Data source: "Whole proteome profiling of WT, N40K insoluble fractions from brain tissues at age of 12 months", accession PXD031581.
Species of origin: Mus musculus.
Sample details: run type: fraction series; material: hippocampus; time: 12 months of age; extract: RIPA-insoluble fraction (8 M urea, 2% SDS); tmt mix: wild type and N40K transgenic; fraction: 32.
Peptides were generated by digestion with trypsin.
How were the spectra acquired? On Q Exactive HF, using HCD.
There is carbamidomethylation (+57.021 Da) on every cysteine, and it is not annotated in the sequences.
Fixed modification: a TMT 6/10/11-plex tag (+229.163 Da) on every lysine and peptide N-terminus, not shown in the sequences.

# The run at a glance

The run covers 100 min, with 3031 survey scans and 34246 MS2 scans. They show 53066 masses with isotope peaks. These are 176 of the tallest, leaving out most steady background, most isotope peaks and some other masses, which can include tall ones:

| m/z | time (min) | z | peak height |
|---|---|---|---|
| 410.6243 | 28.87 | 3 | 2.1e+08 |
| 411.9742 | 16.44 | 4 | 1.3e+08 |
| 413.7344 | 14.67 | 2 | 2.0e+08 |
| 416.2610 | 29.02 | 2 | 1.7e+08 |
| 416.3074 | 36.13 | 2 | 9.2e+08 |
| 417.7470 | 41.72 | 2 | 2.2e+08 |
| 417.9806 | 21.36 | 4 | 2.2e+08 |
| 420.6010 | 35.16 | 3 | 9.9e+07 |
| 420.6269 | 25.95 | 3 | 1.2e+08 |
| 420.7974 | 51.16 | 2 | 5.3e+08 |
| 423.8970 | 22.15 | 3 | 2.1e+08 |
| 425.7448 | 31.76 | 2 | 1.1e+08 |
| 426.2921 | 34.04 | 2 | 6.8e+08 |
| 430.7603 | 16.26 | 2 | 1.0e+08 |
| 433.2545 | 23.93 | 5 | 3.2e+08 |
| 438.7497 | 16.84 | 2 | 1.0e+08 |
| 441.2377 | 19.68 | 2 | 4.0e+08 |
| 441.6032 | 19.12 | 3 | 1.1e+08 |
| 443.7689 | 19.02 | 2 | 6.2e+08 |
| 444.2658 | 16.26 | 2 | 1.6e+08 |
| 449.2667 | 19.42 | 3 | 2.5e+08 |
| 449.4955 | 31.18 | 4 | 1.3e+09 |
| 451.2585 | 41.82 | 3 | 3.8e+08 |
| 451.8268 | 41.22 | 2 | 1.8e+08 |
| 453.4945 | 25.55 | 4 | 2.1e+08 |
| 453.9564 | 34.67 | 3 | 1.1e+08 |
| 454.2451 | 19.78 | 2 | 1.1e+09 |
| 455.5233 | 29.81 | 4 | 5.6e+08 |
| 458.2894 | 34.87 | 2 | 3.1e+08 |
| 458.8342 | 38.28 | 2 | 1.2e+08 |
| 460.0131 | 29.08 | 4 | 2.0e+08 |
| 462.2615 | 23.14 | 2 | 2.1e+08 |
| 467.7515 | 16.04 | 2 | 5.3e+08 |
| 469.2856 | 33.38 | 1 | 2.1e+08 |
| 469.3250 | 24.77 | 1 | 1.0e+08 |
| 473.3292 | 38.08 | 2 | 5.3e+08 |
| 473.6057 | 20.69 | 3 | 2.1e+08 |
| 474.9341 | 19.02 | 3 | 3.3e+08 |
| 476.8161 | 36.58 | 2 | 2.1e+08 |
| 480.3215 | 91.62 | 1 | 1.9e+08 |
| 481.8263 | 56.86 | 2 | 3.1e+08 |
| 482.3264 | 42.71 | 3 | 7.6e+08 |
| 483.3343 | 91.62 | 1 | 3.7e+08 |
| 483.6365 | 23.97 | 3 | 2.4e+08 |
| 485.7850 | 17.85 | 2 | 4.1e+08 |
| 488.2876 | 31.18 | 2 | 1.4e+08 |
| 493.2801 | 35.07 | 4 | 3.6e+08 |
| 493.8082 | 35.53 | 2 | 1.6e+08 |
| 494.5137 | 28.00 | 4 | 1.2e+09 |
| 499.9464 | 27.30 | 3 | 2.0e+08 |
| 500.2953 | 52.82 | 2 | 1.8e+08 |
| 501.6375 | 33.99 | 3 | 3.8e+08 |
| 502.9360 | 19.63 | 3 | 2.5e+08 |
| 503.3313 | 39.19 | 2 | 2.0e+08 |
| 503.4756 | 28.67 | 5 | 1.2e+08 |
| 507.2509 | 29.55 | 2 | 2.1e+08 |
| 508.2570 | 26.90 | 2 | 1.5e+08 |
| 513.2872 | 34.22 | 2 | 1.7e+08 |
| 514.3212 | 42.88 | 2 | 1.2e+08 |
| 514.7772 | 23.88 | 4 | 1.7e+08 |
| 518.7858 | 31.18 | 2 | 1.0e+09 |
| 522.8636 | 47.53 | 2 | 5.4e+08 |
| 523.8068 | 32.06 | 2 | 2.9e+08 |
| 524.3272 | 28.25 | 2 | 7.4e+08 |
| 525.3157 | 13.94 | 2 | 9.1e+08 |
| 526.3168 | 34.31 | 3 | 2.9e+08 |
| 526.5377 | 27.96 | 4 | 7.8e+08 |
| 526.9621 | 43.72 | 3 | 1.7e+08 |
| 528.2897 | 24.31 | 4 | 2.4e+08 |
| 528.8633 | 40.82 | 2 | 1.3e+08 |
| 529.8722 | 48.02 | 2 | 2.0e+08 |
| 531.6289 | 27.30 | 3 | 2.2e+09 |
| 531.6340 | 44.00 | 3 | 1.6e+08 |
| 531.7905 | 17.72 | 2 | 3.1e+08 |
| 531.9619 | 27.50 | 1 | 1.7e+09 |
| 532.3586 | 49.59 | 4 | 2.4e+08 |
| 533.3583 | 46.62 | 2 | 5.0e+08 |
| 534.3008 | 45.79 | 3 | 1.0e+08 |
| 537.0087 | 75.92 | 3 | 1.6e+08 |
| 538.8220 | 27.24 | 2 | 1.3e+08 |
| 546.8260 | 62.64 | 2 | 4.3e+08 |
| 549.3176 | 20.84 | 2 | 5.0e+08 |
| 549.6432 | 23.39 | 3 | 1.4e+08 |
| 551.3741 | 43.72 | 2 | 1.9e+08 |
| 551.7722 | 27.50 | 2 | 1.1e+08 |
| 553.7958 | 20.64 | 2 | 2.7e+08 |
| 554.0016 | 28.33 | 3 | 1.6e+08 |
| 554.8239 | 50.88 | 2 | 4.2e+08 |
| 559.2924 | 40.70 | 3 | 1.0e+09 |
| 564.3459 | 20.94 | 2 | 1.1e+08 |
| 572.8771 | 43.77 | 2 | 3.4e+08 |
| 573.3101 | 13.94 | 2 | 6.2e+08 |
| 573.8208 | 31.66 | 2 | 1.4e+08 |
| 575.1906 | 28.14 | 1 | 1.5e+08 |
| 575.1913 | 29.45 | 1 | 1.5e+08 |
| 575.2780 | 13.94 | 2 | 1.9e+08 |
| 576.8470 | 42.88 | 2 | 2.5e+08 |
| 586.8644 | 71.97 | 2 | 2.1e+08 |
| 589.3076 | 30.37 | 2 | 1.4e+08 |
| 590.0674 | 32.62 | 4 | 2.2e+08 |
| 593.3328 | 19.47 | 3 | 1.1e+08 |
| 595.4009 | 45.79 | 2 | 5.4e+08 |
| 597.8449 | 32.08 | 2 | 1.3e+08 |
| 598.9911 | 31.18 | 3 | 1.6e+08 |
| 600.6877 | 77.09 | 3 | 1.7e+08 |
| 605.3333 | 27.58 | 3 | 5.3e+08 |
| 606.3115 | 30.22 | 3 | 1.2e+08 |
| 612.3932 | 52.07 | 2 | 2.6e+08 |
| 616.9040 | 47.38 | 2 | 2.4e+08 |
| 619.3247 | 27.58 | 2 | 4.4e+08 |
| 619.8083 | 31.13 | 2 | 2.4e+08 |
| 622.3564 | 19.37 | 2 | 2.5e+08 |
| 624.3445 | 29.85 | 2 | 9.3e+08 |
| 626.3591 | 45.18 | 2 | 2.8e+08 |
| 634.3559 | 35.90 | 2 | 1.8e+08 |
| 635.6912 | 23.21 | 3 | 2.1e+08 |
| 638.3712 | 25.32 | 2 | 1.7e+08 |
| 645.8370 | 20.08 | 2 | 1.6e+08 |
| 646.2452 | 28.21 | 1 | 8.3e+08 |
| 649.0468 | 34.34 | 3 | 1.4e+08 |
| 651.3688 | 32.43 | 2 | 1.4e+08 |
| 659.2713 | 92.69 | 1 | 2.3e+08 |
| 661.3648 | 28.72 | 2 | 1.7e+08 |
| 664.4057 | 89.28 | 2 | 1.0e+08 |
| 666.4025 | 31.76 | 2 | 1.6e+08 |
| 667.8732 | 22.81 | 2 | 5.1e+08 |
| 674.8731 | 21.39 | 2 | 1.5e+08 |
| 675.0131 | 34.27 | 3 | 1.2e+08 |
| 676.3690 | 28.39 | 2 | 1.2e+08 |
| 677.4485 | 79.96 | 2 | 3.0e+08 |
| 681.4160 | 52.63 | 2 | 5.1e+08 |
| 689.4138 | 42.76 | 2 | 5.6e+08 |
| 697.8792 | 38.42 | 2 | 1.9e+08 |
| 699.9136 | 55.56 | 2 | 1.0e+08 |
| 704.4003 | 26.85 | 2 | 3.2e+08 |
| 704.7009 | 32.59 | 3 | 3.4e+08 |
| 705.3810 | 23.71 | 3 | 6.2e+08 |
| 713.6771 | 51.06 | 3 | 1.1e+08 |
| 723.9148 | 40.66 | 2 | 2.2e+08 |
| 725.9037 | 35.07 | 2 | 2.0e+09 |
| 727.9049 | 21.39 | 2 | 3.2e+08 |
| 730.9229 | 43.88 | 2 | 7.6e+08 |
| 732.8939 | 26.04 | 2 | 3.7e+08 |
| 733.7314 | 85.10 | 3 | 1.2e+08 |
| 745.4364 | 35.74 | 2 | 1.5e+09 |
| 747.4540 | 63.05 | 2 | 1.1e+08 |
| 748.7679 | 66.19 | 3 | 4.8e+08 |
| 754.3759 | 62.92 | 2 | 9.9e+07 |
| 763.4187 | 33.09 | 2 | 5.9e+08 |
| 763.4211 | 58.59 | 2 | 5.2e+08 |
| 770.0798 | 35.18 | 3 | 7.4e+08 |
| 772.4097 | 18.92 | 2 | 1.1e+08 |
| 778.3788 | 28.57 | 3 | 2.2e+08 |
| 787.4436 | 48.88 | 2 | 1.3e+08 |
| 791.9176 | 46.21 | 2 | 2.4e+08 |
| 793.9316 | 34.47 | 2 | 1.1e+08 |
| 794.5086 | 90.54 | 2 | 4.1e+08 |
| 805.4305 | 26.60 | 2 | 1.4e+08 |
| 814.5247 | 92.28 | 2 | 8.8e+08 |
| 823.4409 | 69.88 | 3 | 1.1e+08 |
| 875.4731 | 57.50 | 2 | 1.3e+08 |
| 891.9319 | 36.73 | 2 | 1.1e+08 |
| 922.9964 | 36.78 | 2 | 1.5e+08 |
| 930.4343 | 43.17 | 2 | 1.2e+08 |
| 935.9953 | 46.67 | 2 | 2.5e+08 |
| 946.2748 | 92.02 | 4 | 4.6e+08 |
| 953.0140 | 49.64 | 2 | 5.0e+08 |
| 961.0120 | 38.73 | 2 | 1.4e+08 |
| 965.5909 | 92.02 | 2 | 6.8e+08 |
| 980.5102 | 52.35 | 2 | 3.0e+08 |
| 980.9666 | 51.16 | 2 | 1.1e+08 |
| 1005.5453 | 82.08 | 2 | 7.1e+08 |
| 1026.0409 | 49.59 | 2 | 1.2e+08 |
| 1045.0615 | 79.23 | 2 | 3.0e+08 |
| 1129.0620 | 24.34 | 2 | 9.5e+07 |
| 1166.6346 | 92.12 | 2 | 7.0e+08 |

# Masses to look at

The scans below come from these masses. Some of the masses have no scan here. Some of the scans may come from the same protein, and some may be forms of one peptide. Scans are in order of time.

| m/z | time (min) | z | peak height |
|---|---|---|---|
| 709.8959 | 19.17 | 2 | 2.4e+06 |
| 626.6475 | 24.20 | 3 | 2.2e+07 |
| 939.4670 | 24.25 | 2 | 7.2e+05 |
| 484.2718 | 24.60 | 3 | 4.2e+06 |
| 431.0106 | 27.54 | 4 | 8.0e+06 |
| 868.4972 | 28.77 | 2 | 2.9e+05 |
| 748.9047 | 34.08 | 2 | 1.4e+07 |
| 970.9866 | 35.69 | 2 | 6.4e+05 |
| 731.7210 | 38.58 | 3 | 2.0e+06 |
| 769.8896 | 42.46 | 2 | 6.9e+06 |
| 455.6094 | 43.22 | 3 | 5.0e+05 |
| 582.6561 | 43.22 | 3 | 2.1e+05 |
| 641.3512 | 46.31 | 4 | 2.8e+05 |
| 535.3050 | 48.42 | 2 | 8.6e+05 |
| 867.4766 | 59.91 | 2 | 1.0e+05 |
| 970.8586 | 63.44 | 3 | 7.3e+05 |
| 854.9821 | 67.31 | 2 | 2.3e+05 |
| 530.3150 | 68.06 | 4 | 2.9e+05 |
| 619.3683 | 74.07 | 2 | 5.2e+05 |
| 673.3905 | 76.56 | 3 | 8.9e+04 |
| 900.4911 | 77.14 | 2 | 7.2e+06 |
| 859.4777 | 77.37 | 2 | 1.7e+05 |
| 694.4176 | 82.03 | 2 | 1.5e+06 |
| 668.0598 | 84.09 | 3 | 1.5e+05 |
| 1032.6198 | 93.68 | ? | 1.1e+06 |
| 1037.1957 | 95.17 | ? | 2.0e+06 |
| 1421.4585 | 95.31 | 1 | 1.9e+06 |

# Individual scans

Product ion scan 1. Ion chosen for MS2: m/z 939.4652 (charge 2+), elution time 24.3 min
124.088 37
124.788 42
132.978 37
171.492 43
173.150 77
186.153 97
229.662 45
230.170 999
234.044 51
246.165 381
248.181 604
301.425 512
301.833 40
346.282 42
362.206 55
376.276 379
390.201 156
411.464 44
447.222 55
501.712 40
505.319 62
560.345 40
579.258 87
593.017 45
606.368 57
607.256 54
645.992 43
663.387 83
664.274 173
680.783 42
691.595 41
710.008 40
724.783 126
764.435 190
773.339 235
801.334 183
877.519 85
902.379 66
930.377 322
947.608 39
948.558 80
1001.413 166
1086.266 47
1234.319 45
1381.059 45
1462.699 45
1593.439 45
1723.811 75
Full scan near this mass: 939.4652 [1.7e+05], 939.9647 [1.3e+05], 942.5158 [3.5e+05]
Interpreted peaks: y1+ +K at 376.276; y2+ +E at 505.319; y3+ +T at 606.368; y4+ +G at 663.387; y5+ +T at 764.435; y6+ +L at 877.519; y7+ +A at 948.558; b1+ +C at 390.201; b2+ +G at 447.222; b3+ +C at 607.256; b4+ +G at 664.274; b5+ +H at 801.334; b6+ +E at 930.377; b7+ +A at 1001.413; a1+ at 362.206; a3+ at 579.258; a5+ at 773.339; a6+ at 902.379; cleaved tag at 230.170
First choice: CGCGHEALTGTEK
P(correct): 0.99
Alternatives: nothing close

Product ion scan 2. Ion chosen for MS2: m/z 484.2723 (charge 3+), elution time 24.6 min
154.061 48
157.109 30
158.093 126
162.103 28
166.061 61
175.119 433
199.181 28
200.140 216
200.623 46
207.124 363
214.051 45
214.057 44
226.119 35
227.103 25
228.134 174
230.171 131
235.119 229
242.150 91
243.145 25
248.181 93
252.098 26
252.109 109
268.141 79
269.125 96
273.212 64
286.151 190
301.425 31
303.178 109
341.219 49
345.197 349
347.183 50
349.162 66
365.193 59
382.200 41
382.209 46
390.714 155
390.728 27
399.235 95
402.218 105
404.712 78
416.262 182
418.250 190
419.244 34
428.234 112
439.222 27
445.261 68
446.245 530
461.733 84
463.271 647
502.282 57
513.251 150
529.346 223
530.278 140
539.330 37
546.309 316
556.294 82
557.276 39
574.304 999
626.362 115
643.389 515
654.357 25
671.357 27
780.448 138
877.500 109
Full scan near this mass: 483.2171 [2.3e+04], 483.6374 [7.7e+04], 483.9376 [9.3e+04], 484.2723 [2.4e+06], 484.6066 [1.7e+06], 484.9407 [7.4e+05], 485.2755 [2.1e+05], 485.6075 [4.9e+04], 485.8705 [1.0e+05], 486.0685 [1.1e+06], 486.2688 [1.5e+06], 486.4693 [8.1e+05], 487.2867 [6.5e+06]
Interpreted peaks: y1+ +R at 175.119; y2+ +Q at 303.178; y3+ +L at 416.262; y4+ +I at 529.346; y5+ +N at 643.389; y6+ +H at 780.448; y6++ at 390.728; y7+ +P at 877.500; b1+ +D at 345.197; b2+ +T at 446.245; b3+ +Q at 574.304; b4+ +P at 671.357; b5++ +H at 404.712; b6++ +N at 461.733; y1-H2O+ at 157.109; y1-NH3+ at 158.093; y2-NH3+ at 286.151; y3-NH3+ at 399.235; y5-NH3+ at 626.362; b2-H2O+ at 428.234; b3-H2O+ at 556.294; b3-NH3+ at 557.276; a2+ at 418.250; a3+ at 546.309; int(NI-CO) at 200.140; int(PH-CO) at 207.124; int(QP) at 226.119; int(NI) at 228.134; int(PH) at 235.119; int(LQ) at 242.150; int(HN) at 252.109; int(NIL) at 341.219; int(PHN) at 349.162; int(HNI) at 365.193; cleaved tag at 230.171
First choice: DTQPHNILQR
P(correct): 0.99
Alternatives: nothing close

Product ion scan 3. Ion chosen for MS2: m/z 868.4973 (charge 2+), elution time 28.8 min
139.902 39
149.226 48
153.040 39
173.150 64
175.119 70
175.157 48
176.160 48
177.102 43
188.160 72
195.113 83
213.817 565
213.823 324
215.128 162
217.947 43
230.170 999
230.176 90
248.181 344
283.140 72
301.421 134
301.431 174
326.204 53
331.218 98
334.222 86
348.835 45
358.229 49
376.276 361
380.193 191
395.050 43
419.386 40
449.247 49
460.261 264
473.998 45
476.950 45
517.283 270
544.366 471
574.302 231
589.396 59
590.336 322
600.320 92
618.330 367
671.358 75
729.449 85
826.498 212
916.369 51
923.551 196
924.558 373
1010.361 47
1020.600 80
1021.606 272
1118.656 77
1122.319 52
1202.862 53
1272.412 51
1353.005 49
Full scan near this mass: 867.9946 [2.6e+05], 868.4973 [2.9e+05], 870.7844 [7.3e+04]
Interpreted peaks: y1+ +K at 376.276; y3+ +PA at 544.366; y5+ +GQ at 729.449; y6+ +P at 826.498; y7+ +P at 923.551; y8+ +P at 1020.600; b1+ +T at 331.218; b2+ +E at 460.261; b3+ +G at 517.283; b4+ +T at 618.330; b4-H2O+ at 600.320; a4+ at 590.336; int(PGQ) at 283.140; int(PPGQ) at 380.193; int(PPPPGQ) at 574.302; cleaved tag at 230.170; y7+ M+1 at 924.558; y8+ M+1 at 1021.606
First choice: TEGTPPPPGQPAK selected as M+1
P(correct): 0.99
Alternatives: nothing close

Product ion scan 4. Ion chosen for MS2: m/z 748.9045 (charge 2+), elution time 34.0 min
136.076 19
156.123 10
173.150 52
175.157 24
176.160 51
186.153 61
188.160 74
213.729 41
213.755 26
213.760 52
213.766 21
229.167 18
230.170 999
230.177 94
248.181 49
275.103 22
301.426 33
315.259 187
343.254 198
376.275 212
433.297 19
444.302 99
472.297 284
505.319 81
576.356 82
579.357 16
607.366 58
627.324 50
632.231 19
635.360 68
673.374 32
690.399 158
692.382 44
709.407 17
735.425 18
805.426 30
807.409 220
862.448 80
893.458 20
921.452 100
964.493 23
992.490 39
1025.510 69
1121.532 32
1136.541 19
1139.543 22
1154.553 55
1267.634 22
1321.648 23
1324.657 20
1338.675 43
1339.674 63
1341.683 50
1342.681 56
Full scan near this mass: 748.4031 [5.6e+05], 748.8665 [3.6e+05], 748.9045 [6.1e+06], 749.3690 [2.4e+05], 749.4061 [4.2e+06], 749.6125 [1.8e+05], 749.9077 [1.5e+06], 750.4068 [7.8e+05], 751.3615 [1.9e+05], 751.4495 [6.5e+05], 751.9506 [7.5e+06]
Interpreted peaks: y1+ +K at 376.275; y2+ +E at 505.319; y3+ +A at 576.356; y4+ +N at 690.399; y5+ +D at 805.426; y6+ +G at 862.448; y7+ +Y at 1025.510; y8+ +E at 1154.553; b1+ +L at 343.254; b2+ +E at 472.297; b3+ +Y at 635.360; b4+ +G at 692.382; b5+ +D at 807.409; b6+ +N at 921.452; b7+ +A at 992.490; b8+ +E at 1121.532; y4-NH3+ at 673.374; y8-H2O+ at 1136.541; a1+ at 315.259; a2+ at 444.302; a3+ at 607.366; a6+ at 893.458; a7+ at 964.493; Imm-Y at 136.076; cleaved tag at 230.170
First choice: LEYGDNAEK
P(correct): 0.99
Alternatives: nothing close

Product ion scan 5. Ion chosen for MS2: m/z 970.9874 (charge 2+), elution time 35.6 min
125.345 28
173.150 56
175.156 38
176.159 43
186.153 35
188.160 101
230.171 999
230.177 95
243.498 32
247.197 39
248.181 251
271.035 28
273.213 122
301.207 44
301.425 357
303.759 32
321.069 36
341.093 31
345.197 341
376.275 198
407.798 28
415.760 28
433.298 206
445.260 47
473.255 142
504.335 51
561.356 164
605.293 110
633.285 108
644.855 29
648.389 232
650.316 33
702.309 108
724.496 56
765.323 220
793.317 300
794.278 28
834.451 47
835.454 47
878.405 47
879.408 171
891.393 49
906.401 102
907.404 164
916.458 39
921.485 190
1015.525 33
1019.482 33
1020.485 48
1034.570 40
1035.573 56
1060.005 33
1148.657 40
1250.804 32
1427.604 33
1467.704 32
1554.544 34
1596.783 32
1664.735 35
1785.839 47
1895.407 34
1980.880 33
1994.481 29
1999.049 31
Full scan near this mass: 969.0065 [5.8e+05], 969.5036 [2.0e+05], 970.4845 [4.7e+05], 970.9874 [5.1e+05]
Interpreted peaks: y1+ +K at 376.275; y2+ +G at 433.298; y3+ +A at 504.335; y4+ +G at 561.356; y5+ +S at 648.389; y7+ +GE at 834.451; y8+ +S at 921.485; y9+ +I at 1034.570; y12+ +CCI at 1467.704; b1+ +D at 345.197; b2+ +Q at 473.255; b3+ +C at 633.285; b4+ +C at 793.317; b5+ +I at 906.401; b6+ +I at 1019.482; a2+ at 445.260; a3+ at 605.293; a4+ at 765.323; a5+ at 878.405; cleaved tag at 230.171; y7+ M+1 at 835.454; a5+ M+1 at 879.408; b5+ M+1 at 907.404; b6+ M+1 at 1020.485; y9+ M+1 at 1035.573
First choice: DQCCIISGESGAGK selected as M+1
P(correct): 0.99
Alternatives: nothing close

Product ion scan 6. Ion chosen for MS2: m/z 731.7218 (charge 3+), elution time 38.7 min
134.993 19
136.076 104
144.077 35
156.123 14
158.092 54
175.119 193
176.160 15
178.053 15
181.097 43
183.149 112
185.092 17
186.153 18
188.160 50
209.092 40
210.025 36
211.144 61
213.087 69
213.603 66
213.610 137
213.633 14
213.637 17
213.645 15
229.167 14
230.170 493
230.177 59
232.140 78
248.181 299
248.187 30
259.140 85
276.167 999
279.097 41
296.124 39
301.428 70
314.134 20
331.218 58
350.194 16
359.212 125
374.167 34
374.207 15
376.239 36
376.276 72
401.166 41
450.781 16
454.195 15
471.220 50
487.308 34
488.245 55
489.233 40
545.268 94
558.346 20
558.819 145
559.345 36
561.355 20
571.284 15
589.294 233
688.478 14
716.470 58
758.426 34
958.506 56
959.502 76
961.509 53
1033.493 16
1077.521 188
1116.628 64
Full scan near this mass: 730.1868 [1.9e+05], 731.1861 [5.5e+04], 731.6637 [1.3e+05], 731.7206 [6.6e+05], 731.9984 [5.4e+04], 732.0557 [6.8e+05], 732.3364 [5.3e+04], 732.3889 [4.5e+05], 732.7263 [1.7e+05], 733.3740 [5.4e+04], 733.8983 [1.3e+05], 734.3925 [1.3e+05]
Interpreted peaks: y1+ +R at 175.119; y2+ +T at 276.167; y4+ +PD at 488.245; y5+ +T at 589.294; y9+ at 1077.521; b1+ +E at 359.212; b2+ +K at 716.470; b4++ +PS at 450.781; b6+ +TD at 1116.628; b6++ at 558.819; b13++ at 959.502; y1-NH3+ at 158.092; y2-NH3+ at 259.140; y3-NH3+ at 374.167; y4-NH3+ at 471.220; y5-H2O+ at 571.284; a1+ at 331.218; a2+ at 688.478; int(PL-CO) at 183.149; int(PS) at 185.092; int(PL) at 211.144; int(DP) at 213.087; int(YD) at 279.097; int(TDP-H2O) at 296.124; int(TDP) at 314.134; int(PLY) at 374.207; int(PSTD) at 401.166; int(DPLY) at 489.233; Imm-Y at 136.076; cleaved tag at 230.170
First choice: EKPSTDPLYDTPDTR
P(correct): 0.99
Alternatives: nothing close

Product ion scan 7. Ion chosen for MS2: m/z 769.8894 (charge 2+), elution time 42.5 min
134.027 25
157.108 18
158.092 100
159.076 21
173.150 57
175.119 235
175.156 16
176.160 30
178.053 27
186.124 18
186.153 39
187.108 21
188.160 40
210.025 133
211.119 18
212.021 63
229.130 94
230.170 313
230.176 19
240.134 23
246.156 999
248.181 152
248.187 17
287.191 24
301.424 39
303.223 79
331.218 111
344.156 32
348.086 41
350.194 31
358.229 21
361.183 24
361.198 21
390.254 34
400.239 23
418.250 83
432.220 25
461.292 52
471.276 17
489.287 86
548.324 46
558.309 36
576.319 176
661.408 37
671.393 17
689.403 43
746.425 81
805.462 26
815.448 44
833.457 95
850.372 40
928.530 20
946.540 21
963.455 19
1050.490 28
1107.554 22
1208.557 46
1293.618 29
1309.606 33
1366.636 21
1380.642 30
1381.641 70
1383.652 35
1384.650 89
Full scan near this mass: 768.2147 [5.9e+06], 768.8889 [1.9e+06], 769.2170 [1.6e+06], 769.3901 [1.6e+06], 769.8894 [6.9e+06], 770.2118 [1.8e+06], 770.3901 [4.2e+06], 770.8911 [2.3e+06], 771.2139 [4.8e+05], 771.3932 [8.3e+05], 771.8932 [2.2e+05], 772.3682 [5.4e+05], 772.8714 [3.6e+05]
Interpreted peaks: no assignments
First choice: unknown

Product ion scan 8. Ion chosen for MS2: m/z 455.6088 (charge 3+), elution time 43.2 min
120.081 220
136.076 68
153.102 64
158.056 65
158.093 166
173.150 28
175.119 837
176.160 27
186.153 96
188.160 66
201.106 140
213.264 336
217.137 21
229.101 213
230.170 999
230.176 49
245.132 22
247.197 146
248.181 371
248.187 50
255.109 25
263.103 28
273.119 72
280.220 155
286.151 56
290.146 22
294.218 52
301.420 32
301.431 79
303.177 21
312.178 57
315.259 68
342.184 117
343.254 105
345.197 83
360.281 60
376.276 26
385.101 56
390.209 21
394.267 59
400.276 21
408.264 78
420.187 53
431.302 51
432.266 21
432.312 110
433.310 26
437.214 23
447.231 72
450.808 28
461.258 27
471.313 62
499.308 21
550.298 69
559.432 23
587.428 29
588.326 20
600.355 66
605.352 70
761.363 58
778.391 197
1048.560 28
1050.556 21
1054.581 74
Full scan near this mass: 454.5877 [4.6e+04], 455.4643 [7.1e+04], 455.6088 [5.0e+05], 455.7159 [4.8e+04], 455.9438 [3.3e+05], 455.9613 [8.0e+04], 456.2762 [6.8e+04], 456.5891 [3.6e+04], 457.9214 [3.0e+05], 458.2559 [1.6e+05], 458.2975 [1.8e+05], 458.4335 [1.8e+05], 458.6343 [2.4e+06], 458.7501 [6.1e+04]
Interpreted peaks: y1+ +R at 175.119; y2+ +D at 290.146; y3+ +F at 437.214; y4+ +L at 550.298; y6+ +PM at 778.391; b1+ +K at 587.428; b1++ at 294.218; b3++ +PM at 408.264; y1-NH3+ at 158.093; y2-NH3+ at 273.119; y3-NH3+ at 420.187; y6-NH3+ at 761.363; a1+ at 559.432; int(PML) at 342.184; Imm-F at 120.081; cleaved tag at 230.170
First choice: KPMLFDR
P(correct): 0.99
Alternatives: nothing close

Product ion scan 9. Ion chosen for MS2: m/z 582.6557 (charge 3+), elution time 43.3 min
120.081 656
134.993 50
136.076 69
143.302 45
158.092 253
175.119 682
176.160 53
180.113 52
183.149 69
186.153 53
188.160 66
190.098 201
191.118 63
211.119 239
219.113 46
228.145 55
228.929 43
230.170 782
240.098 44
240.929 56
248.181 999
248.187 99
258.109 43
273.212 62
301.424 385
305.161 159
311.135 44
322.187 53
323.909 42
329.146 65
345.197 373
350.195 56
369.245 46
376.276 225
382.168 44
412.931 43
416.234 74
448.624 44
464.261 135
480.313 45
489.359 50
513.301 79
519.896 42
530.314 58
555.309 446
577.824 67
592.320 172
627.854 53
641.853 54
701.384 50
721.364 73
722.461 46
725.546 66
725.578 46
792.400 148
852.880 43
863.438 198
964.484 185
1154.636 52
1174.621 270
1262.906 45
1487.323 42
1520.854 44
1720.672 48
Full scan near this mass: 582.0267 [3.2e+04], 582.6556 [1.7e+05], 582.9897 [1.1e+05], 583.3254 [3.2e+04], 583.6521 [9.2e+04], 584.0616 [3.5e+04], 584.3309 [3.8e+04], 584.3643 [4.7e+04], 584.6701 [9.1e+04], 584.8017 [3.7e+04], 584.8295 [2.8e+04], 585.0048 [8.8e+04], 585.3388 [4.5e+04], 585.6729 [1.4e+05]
Interpreted peaks: y1+ +R at 175.119; y2+ +F at 322.187; y4+ +AA at 464.261; y5+ +Q at 592.320; y6+ +E at 721.364; y7+ +A at 792.400; y8+ +A at 863.438; y9+ +T at 964.484; y11+ +PL at 1174.621; y13++ +AR at 701.384; b1+ +D at 345.197; b2+ +A at 416.234; b8++ at 513.301; b9+ +E at 1154.636; b9++ at 577.824; b10++ +Q at 641.853; y1-NH3+ at 158.092; y2-NH3+ at 305.161; b3-NH3+ at 555.309; int(AF-CO) at 191.118; int(AF) at 219.113; int(AR) at 228.145; int(EQ-H2O) at 240.098; int(EQ) at 258.109; int(AEQ-H2O) at 311.135; int(AEQ) at 329.146; Imm-F at 120.081; cleaved tag at 230.170
First choice: DARPLTAAEQAAFR
P(correct): 0.99
Alternatives: nothing close

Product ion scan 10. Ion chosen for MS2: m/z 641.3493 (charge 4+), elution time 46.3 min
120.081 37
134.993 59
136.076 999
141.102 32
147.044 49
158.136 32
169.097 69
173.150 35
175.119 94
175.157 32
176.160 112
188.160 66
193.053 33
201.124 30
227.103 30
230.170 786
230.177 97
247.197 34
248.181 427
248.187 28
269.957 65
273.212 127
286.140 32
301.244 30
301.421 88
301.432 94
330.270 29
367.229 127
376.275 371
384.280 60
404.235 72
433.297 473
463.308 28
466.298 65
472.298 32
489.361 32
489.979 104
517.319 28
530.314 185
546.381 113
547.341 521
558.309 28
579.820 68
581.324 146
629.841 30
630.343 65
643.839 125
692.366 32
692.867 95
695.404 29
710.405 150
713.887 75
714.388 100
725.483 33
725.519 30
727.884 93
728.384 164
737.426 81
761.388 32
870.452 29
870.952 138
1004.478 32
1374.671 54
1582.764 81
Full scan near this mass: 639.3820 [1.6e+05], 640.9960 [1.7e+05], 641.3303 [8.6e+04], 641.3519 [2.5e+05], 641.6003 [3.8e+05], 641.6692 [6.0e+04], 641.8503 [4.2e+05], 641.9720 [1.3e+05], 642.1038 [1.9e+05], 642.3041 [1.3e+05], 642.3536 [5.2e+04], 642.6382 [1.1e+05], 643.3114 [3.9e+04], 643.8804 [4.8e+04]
Interpreted peaks: y1+ +K at 376.275; y2+ +G at 433.297; y3+ +N at 547.341; y4+ +Y at 710.405; b1+ +H at 367.229; b2+ +V at 466.298; b3+ +D at 581.324; b4+ +R at 737.426; b9++ at 643.839; b10++ +P at 692.366; b11++ +A at 727.884; b14++ +IGD at 870.452; y3-NH3+ at 530.314; y10-NH3++ at 630.343; int(PA-CO) at 141.102; int(PA) at 169.097; int(PE) at 227.103; int(IGD) at 286.140; Imm-Y at 136.076; cleaved tag at 230.170; b11++ M+1 at 728.384
First choice: HVDRPPPEEPAIGDIYNGK
P(correct): 0.99
Alternatives: nothing close

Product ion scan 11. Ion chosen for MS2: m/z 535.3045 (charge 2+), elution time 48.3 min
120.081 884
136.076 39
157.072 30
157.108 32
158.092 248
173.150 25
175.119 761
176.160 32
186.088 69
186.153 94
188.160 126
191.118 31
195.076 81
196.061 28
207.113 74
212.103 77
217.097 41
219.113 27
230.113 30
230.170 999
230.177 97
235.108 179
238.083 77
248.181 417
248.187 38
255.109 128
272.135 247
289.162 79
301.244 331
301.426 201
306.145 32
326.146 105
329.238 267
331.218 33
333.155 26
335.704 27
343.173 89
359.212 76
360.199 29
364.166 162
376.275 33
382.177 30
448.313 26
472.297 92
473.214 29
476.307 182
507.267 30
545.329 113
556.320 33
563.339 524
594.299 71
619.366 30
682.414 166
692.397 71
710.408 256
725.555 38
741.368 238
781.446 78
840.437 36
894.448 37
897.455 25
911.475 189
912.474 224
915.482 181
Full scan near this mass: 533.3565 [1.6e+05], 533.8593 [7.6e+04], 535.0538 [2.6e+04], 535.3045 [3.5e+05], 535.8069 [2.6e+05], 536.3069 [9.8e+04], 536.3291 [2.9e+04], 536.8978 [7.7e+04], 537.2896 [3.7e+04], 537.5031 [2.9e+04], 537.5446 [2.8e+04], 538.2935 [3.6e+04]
Interpreted peaks: y1+ +R at 175.119; y2+ +N at 289.162; y3+ +A at 360.199; y4+ +F at 507.267; y5+ +S at 594.299; y6+ +F at 741.368; b1+ +V at 329.238; b2+ +F at 476.307; b3+ +S at 563.339; b4+ +F at 710.408; b5+ +A at 781.446; y1-H2O+ at 157.108; y1-NH3+ at 158.092; y2-NH3+ at 272.135; y3-NH3+ at 343.173; b3-H2O+ at 545.329; b4-H2O+ at 692.397; a1+ at 301.244; a2+ at 448.313; a4+ at 682.414; int(AN) at 186.088; int(FA-CO) at 191.118; int(FS-CO) at 207.113; int(FS-H2O) at 217.097; int(FA) at 219.113; int(FS) at 235.108; int(SFA) at 306.145; int(FAN) at 333.155; int(FSF-H2O) at 364.166; int(FSF) at 382.177; Imm-F at 120.081; cleaved tag at 230.170
First choice: VFSFANR
P(correct): 0.99
Alternatives: nothing close

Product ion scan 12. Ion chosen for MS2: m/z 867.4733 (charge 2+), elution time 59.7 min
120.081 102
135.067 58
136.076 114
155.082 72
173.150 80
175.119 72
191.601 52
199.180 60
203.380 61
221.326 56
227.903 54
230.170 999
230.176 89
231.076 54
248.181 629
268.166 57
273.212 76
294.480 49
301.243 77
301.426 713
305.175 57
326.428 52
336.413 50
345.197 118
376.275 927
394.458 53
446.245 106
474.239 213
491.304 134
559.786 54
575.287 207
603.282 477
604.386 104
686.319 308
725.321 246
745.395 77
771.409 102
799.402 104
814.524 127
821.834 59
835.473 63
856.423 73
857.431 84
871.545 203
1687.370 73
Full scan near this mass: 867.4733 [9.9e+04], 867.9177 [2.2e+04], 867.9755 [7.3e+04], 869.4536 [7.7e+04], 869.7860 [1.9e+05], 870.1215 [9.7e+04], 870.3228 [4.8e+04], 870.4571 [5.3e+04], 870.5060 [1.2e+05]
Interpreted peaks: y1+ +K at 376.275; y2+ +D at 491.304; y3+ +L at 604.386; y5+ +PI at 814.524; y6+ +G at 871.545; b1+ +D at 345.197; b2+ +E at 474.239; b3+ +E at 603.282; b4-CH4SO+ at 686.319; b5-CH4SO+ at 799.402; b6-CH4SO+ at 856.423; a2+ at 446.245; a3+ at 575.287; parent-CH4SO++ at 835.473; int(IGP) at 268.166; cleaved tag at 230.170
First choice: DEEM(ox)IGPILDK
P(correct): 0.99
Alternatives: nothing close

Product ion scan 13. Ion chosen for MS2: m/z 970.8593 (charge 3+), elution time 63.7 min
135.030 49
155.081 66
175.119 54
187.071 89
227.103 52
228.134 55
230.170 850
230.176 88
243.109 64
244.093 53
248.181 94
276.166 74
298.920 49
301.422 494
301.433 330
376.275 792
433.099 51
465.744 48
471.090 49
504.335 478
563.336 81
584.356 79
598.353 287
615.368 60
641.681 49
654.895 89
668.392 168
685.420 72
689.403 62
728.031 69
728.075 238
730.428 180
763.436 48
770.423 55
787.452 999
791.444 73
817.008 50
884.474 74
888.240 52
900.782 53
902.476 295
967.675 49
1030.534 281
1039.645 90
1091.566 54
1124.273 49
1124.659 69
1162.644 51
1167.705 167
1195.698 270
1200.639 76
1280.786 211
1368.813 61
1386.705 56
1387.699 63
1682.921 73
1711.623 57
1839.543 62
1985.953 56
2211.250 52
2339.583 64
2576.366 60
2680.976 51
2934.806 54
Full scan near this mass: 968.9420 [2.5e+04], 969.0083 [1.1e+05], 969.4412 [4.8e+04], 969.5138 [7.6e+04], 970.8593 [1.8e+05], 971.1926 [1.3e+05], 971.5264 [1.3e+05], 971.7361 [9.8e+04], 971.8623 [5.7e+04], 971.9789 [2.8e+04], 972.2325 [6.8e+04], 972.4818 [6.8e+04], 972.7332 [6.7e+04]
Interpreted peaks: y1+ +K at 376.275; y2+ +Q at 504.335; y4+ +PE at 730.428; y5+ +G at 787.452; y6+ +D at 902.476; y8+ +GA at 1030.534; y10+ +GL at 1200.639; y12+ +GE at 1386.705; b4+ at 685.420; b9+ at 1124.659; b10+ +A at 1195.698; b10++ at 598.353; b11++ +L at 654.895; b14++ +SEG at 791.444; b16++ +EG at 884.474; y3-H2O+ at 615.368; y5-NH3+ at 770.423; b4-NH3+ at 668.392; b12-H2O++ at 689.403; a10+ at 1167.705; int(GP) at 155.081; int(EG) at 187.071; int(EP) at 227.103; int(VGA) at 228.134; int(GEG) at 244.093; cleaved tag at 230.170; y12+ M+1 at 1387.699
First choice: GIREPVSVGALSEGEGLGADGPEQK
P(correct): 0.99
Alternatives: nothing close

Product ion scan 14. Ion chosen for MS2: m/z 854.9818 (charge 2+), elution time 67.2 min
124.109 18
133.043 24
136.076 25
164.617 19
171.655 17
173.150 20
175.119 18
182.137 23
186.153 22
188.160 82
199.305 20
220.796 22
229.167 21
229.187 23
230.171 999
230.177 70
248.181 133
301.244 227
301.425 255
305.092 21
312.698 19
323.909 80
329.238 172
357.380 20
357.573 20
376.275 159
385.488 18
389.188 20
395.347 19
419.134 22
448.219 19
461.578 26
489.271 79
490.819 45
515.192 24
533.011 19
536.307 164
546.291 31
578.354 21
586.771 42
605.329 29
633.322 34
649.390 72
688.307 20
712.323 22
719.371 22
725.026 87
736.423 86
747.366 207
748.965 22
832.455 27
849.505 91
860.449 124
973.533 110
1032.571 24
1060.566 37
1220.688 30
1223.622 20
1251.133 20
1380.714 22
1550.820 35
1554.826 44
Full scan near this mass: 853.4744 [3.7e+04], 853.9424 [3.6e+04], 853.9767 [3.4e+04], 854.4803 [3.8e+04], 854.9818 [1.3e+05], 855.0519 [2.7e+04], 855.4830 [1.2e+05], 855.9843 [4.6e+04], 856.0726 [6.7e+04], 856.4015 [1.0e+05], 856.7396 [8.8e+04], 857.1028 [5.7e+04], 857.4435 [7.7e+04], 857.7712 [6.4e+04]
Interpreted peaks: y1+ +K at 376.275; y2+ +C at 536.307; y3+ +I at 649.390; y4+ +S at 736.423; y5+ +L at 849.505; y9+ at 1220.688; y10+ +C at 1380.714; b1+ +V at 329.238; b2+ +C at 489.271; b3+ +G at 546.291; b4+ +S at 633.322; b5+ +N at 747.366; b6+ +L at 860.449; b7+ +L at 973.533; b8+ +S at 1060.566; a1+ at 301.244; a4+ at 605.329; a5+ at 719.371; a6+ at 832.455; a8+ at 1032.571; int(CGS) at 305.092; int(CGSN) at 419.134; Imm-C(cam) at 133.043; cleaved tag at 230.171
First choice: VCGSNLLSICK
P(correct): 0.99
Alternatives: nothing close

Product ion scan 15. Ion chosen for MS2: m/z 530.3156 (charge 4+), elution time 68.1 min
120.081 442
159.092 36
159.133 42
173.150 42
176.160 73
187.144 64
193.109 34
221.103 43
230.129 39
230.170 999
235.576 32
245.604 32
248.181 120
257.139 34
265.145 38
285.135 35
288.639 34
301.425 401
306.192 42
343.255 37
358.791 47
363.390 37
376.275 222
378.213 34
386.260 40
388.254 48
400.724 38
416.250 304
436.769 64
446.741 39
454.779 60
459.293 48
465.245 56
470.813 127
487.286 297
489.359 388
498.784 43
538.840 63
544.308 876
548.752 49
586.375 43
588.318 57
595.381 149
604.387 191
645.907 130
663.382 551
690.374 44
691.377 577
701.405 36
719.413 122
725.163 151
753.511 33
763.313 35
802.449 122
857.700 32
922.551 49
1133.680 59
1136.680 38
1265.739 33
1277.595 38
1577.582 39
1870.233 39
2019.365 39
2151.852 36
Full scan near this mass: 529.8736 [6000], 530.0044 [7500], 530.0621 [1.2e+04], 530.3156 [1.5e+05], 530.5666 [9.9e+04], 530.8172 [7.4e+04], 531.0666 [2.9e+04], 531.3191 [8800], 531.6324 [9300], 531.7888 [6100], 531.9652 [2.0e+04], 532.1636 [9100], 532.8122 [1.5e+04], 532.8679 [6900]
Interpreted peaks: y1+ +K at 376.275; y2+ +L at 489.359; y3+ +D at 604.387; y4+ +D at 719.413; y5++ +K at 538.840; y6++ +I at 595.381; y7++ +T at 645.907; b1+ +W at 416.250; b2+ +A at 487.286; b3+ +G at 544.308; b4+ +F at 691.377; b6++ +HT at 465.245; y3-H2O+ at 586.375; y4-H2O+ at 701.405; a1+ at 388.254; a2+ at 459.293; a4+ at 663.382; int(FH-CO) at 257.139; int(FH) at 285.135; int(KDD) at 588.318; Imm-F at 120.081; Imm-W at 159.092; cleaved tag at 230.170
First choice: WAGFHTIKDDLK
P(correct): 0.99
Alternatives: nothing close

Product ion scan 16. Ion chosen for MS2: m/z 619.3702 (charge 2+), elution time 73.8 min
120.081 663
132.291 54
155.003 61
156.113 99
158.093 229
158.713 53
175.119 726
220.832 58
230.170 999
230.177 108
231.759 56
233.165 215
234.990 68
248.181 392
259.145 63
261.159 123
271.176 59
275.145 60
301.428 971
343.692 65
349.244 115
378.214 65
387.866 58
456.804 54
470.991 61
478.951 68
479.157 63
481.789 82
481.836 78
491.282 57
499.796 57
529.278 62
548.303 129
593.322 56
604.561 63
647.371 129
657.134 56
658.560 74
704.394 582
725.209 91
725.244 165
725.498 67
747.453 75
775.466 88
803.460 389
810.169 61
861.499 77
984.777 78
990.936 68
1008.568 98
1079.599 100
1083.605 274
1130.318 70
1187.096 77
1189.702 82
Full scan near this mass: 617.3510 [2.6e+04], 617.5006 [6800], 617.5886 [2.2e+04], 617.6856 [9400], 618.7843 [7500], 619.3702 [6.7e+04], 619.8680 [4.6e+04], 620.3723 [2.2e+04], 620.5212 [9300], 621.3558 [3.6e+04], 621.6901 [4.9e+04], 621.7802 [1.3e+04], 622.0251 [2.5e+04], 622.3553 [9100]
Interpreted peaks: y1+ +R at 175.119; y7+ at 747.453; y8+ +N at 861.499; b2+ +FN at 491.282; b3+ +G at 548.303; b4+ +V at 647.371; b5+ +G at 704.394; b6+ +V at 803.460; y1-NH3+ at 158.093; y2-NH3+ at 271.176; a1+ at 349.244; a6+ at 775.466; Imm-F at 120.081; cleaved tag at 230.170
First choice: FNGVGVFIR
P(correct): 0.99
Alternatives: nothing close

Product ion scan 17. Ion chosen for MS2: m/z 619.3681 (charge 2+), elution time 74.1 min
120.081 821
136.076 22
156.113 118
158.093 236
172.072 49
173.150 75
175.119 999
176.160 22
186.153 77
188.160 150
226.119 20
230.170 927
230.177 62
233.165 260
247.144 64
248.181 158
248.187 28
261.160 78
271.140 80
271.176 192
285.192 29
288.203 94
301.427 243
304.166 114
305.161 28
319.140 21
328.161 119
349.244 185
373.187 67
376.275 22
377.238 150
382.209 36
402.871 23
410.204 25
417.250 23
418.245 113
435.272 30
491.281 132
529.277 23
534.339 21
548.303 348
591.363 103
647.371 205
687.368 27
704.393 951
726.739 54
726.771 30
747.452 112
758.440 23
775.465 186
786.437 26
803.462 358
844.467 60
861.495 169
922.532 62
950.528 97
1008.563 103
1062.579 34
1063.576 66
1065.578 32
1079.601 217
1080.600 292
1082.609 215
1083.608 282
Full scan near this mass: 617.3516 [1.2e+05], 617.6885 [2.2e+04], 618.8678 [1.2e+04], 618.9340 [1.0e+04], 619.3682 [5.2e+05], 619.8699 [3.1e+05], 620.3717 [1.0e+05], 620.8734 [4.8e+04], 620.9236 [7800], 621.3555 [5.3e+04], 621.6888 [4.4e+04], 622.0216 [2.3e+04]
The same precursor as scan 16 and at about the same time. Shared peaks include that scan's b2+, b3+, b4+, b5+, b6+, y1+, y7+ and y8+.
Interpreted peaks: y1+ +R at 175.119; y2+ +I at 288.203; y3+ +F at 435.272; y4+ +V at 534.339; y5+ +G at 591.363; y7+ +GV at 747.452; y8+ +N at 861.495; b1+ +F at 377.238; b2+ +N at 491.281; b3+ +G at 548.303; b4+ +V at 647.371; b5+ +G at 704.393; b6+ +V at 803.462; b7+ +F at 950.528; y1-NH3+ at 158.093; y2-NH3+ at 271.176; y3-NH3+ at 418.245; y8-NH3+ at 844.467; b5-NH3+ at 687.368; b6-NH3+ at 786.437; a1+ at 349.244; a6+ at 775.465; a7+ at 922.532; int(NG) at 172.072; int(FI-CO) at 233.165; int(VF) at 247.144; int(FI) at 261.160; int(NGV) at 271.140; int(GVF) at 304.166; int(NGVG) at 328.161; int(GVFI) at 417.250; Imm-F at 120.081; cleaved tag at 230.170
First choice: FNGVGVFIR
P(correct): 0.99
Alternatives: nothing close

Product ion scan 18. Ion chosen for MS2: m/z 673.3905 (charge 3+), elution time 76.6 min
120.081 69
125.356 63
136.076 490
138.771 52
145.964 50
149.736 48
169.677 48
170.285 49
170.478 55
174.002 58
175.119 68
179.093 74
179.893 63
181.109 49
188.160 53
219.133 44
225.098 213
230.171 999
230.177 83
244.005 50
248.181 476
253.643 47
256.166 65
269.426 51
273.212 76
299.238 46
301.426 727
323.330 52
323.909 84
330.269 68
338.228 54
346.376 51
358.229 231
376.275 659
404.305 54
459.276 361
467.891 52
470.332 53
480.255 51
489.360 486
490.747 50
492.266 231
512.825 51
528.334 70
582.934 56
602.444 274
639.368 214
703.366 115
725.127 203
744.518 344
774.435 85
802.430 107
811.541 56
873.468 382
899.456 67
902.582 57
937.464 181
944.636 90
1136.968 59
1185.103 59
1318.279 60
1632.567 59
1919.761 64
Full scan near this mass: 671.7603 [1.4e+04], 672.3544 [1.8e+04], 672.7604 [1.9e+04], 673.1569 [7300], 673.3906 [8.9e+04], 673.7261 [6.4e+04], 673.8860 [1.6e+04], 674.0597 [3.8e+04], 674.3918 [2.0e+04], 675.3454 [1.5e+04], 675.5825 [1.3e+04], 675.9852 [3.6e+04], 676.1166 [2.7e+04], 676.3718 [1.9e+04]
Interpreted peaks: y1+ +K at 376.275; y2+ +L at 489.360; y3+ +L at 602.444; y5+ +AA at 744.518; y7+ +SI at 944.636; b1+ +Q at 358.229; b2+ +T at 459.276; b4+ +PM(ox) at 703.366; b6+ +YA at 937.464; b4-CH4SO+ at 639.368; b5-CH4SO+ at 802.430; b6-CH4SO+ at 873.468; a3+ at 528.334; int(IAA) at 256.166; Imm-Y at 136.076; cleaved tag at 230.171
First choice: QTPM(ox)YAHSIAALLK
P(correct): 0.99
Alternatives: nothing close

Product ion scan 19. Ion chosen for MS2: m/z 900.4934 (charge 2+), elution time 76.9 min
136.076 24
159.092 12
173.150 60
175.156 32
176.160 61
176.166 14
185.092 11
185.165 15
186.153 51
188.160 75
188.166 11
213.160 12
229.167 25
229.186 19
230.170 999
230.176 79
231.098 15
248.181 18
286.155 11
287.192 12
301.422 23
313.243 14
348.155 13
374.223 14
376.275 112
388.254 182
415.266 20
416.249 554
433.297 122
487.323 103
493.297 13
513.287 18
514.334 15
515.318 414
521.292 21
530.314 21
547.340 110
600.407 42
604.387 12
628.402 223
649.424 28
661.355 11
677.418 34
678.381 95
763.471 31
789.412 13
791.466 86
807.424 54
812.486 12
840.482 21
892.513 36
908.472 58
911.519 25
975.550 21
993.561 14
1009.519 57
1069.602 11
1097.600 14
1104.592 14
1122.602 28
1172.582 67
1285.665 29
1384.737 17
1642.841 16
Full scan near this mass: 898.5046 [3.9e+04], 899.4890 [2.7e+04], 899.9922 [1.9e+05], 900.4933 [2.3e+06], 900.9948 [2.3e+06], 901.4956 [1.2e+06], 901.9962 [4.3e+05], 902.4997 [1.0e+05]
Interpreted peaks: y1+ +K at 376.275; y2+ +G at 433.297; y3+ +N at 547.340; y4+ +M at 678.381; y5+ +E at 807.424; y6+ +T at 908.472; y7+ +T at 1009.519; y8+ +Y at 1172.582; y9+ +I at 1285.665; y10+ +V at 1384.737; b1+ +W at 416.249; b2+ +V at 515.318; b3+ +I at 628.402; b4+ +Y at 791.466; b5+ +T at 892.513; b6+ +T at 993.561; b7+ +E at 1122.602; y3-NH3+ at 530.314; y4-NH3+ at 661.355; y5-H2O+ at 789.412; b6-H2O+ at 975.550; b7-H2O+ at 1104.592; a1+ at 388.254; a2+ at 487.323; a3+ at 600.407; a4+ at 763.471; int(VI-CO) at 185.165; int(VI) at 213.160; int(TE) at 231.098; Imm-Y at 136.076; Imm-W at 159.092; cleaved tag at 230.170
First choice: WVIYTTEMNGK
P(correct): 0.99
Alternatives: nothing close

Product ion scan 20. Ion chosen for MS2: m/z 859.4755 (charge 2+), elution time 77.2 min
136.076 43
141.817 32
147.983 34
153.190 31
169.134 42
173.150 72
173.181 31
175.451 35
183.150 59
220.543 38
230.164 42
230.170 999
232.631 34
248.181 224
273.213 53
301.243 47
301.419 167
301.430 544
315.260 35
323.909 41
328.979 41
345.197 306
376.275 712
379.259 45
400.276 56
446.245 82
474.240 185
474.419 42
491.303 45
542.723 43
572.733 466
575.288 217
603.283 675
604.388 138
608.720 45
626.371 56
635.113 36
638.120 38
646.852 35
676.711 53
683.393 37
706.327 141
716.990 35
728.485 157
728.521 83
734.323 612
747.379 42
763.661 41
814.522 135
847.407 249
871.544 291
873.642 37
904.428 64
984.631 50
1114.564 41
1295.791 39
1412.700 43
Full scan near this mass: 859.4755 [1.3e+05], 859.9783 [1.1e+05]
Compared with scan 12, the neutral mass is about 16.00 Da lighter. The peaks in common include scan 12's b1+, b2+, b3+, y1+, y2+, y3+, y5+ and y6+.
Interpreted peaks: y1+ +K at 376.275; y2+ +D at 491.303; y3+ +L at 604.388; y5+ +PI at 814.522; y6+ +G at 871.544; y7+ +I at 984.631; b1+ +D at 345.197; b2+ +E at 474.240; b3+ +E at 603.283; b4+ +M at 734.323; b5+ +I at 847.407; b6+ +G at 904.428; b8+ +PI at 1114.564; a2+ at 446.245; a3+ at 575.288; a4+ at 706.327; cleaved tag at 230.170
First choice: DEEMIGPILDK
P(correct): 0.99
Alternatives: nothing close

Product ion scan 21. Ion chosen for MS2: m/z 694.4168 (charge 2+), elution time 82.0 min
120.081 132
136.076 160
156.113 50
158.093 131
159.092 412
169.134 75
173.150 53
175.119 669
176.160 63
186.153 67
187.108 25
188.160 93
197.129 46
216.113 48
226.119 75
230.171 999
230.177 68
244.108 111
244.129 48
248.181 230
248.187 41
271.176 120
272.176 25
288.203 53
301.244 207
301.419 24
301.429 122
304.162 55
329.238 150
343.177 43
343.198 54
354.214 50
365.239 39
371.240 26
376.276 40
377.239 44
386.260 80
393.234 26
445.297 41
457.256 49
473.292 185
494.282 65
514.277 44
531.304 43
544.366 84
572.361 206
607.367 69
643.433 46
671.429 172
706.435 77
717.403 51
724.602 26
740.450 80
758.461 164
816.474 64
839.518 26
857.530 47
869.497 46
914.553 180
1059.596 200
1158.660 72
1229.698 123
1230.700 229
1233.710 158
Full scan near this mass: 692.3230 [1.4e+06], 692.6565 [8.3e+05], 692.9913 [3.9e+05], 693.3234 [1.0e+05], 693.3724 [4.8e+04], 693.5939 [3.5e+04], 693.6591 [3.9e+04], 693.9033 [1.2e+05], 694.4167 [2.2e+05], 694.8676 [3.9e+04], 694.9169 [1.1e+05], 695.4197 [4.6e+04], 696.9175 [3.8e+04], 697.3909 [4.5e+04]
Interpreted peaks: y1+ +R at 175.119; y2+ +L at 288.203; y4+ +GW at 531.304; y6+ +SV at 717.403; y7+ +V at 816.474; y10+ +GSV at 1059.596; b1+ +V at 329.238; b2+ +G at 386.260; b3+ +S at 473.292; b4+ +V at 572.361; b5+ +V at 671.429; b6+ +S at 758.461; b7+ +V at 857.530; b8+ +G at 914.553; y1-NH3+ at 158.093; y2-NH3+ at 271.176; y3-NH3+ at 457.256; y4-NH3+ at 514.277; b6-H2O+ at 740.450; b7-H2O+ at 839.518; a1+ at 301.244; a3+ at 445.297; a4+ at 544.366; a5+ at 643.433; int(SV) at 187.108; int(GW-CO) at 216.113; int(GSV-H2O) at 226.119; int(GW) at 244.108; int(GSV) at 244.129; int(VGW) at 343.177; int(GSVV) at 343.198; Imm-W at 159.092; cleaved tag at 230.171
First choice: VGSVVSVGWLR
P(correct): 0.99
Alternatives: nothing close

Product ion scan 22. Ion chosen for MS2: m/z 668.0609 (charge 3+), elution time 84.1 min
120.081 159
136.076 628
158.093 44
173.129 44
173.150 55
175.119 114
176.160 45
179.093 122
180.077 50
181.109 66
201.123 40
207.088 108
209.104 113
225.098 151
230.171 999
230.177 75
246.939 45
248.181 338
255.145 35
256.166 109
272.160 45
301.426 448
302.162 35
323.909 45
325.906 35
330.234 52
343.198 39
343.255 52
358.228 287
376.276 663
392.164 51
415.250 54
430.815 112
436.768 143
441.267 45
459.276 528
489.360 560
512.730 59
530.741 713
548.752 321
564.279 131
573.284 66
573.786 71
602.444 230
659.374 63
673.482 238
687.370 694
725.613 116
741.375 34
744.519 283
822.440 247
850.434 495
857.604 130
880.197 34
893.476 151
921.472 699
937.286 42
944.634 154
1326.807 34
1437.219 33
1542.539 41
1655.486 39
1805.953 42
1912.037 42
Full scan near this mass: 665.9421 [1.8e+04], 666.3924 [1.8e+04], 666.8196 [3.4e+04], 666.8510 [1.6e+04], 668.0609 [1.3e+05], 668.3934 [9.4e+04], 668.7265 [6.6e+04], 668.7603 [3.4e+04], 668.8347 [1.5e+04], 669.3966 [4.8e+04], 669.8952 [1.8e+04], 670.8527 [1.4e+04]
Relative to scan 18, this peptide measures about 15.99 Da lighter. The peaks in common include that scan's b1+, b2+, y1+, y2+, y3+, y5+ and y7+. Shifted by that mass: scan 18's b4+ to 687.370, b6+ to 921.472.
Interpreted peaks: y1+ +K at 376.276; y2+ +L at 489.360; y3+ +L at 602.444; y4+ +A at 673.482; y5+ +A at 744.519; y6+ +I at 857.604; y7+ +S at 944.634; b1+ +Q at 358.228; b2+ +T at 459.276; b4+ +PM at 687.370; b5+ +Y at 850.434; b6+ +A at 921.472; b8++ +HS at 573.284; b2-H2O+ at 441.267; b8-H2O++ at 564.279; a1+ at 330.234; a4+ at 659.374; a5+ at 822.440; a6+ at 893.476; int(SI-CO) at 173.129; int(AH-CO) at 181.109; int(SI) at 201.123; int(HS-H2O) at 207.088; int(AH) at 209.104; int(HS) at 225.098; int(IAA) at 256.166; int(SIA) at 272.160; int(SIAA) at 343.198; int(PMY) at 392.164; Imm-Y at 136.076; cleaved tag at 230.171; b8++ M+1 at 573.786
First choice: QTPMYAHSIAALLK
P(correct): 0.99
Alternatives: nothing close

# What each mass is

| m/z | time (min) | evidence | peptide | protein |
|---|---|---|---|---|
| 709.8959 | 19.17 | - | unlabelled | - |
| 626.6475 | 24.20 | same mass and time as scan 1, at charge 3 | CGCGHEALTGTEK | Plp1 |
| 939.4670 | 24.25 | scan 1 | CGCGHEALTGTEK | Plp1 |
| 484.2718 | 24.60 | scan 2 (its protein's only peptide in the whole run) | DTQPHNILQR | Nrip3 (rests on one peptide) |
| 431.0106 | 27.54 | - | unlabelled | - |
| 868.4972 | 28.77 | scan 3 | TEGTPPPPGQPAK selected as M+1 | Hectd4 |
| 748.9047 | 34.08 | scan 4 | LEYGDNAEK | RTRAF |
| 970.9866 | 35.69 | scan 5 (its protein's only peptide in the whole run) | DQCCIISGESGAGK selected as M+1 | Myo7a (or a close relative) (rests on one peptide) |
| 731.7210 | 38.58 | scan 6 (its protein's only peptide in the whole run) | EKPSTDPLYDTPDTR | Rin1 (rests on one peptide) |
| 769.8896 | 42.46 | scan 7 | unlabelled | - |
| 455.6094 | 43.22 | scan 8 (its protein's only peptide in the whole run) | KPMLFDR | Myo7a (rests on one peptide) |
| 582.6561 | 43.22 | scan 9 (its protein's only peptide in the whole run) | DARPLTAAEQAAFR | Pkn1 (rests on one peptide) |
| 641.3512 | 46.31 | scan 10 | HVDRPPPEEPAIGDIYNGK | Dhx8 |
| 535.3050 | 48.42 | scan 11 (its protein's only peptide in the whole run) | VFSFANR | Bmpr2 (rests on one peptide) |
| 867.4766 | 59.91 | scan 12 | DEEM(ox)IGPILDK | Ola1 |
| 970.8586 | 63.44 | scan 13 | GIREPVSVGALSEGEGLGADGPEQK | Sugp2 |
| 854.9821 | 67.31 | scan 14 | VCGSNLLSICK | Plp1 |
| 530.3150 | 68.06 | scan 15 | WAGFHTIKDDLK | Sugp2 |
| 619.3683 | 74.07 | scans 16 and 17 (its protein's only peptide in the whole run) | FNGVGVFIR | Morn4 (rests on one peptide) |
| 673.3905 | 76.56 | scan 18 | QTPM(ox)YAHSIAALLK | Hectd4 |
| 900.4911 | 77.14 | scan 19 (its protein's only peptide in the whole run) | WVIYTTEMNGK | Ndufa12 (rests on one peptide) |
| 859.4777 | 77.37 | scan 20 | DEEMIGPILDK | Ola1 |
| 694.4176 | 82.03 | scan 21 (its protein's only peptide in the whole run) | VGSVVSVGWLR | Slc20a1 (rests on one peptide) |
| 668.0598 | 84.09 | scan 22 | QTPMYAHSIAALLK | Hectd4 |
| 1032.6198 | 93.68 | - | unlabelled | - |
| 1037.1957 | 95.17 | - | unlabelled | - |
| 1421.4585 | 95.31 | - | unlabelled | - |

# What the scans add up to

- Scans 1 and 14: 2 peptides of Myelin proteolipid protein (Plp1, P60202). These scans cover residues 33-45 and 219-229 of its 277 residues.
- Scans 3, 18 and 22: 2 peptides of HECT domain E3 ubiquitin protein ligase 4 (Hectd4, E9Q2E4). These scans cover residues 2500-2512 and 3962-3975 of its 4418 residues.
- Scans 5 and 8: 2 peptides of Unconventional myosin-VIIa (Myo7a, P97479). These scans cover residues 151-164 and 643-649 of its 2215 residues. 1 of the peptides could also come from a close relative.
- Scans 13 and 15: 2 peptides of SURP and G-patch domain-containing protein 2 (Sugp2, Q8CH09). These scans cover residues 325-336 and 1021-1045 of its 1067 residues.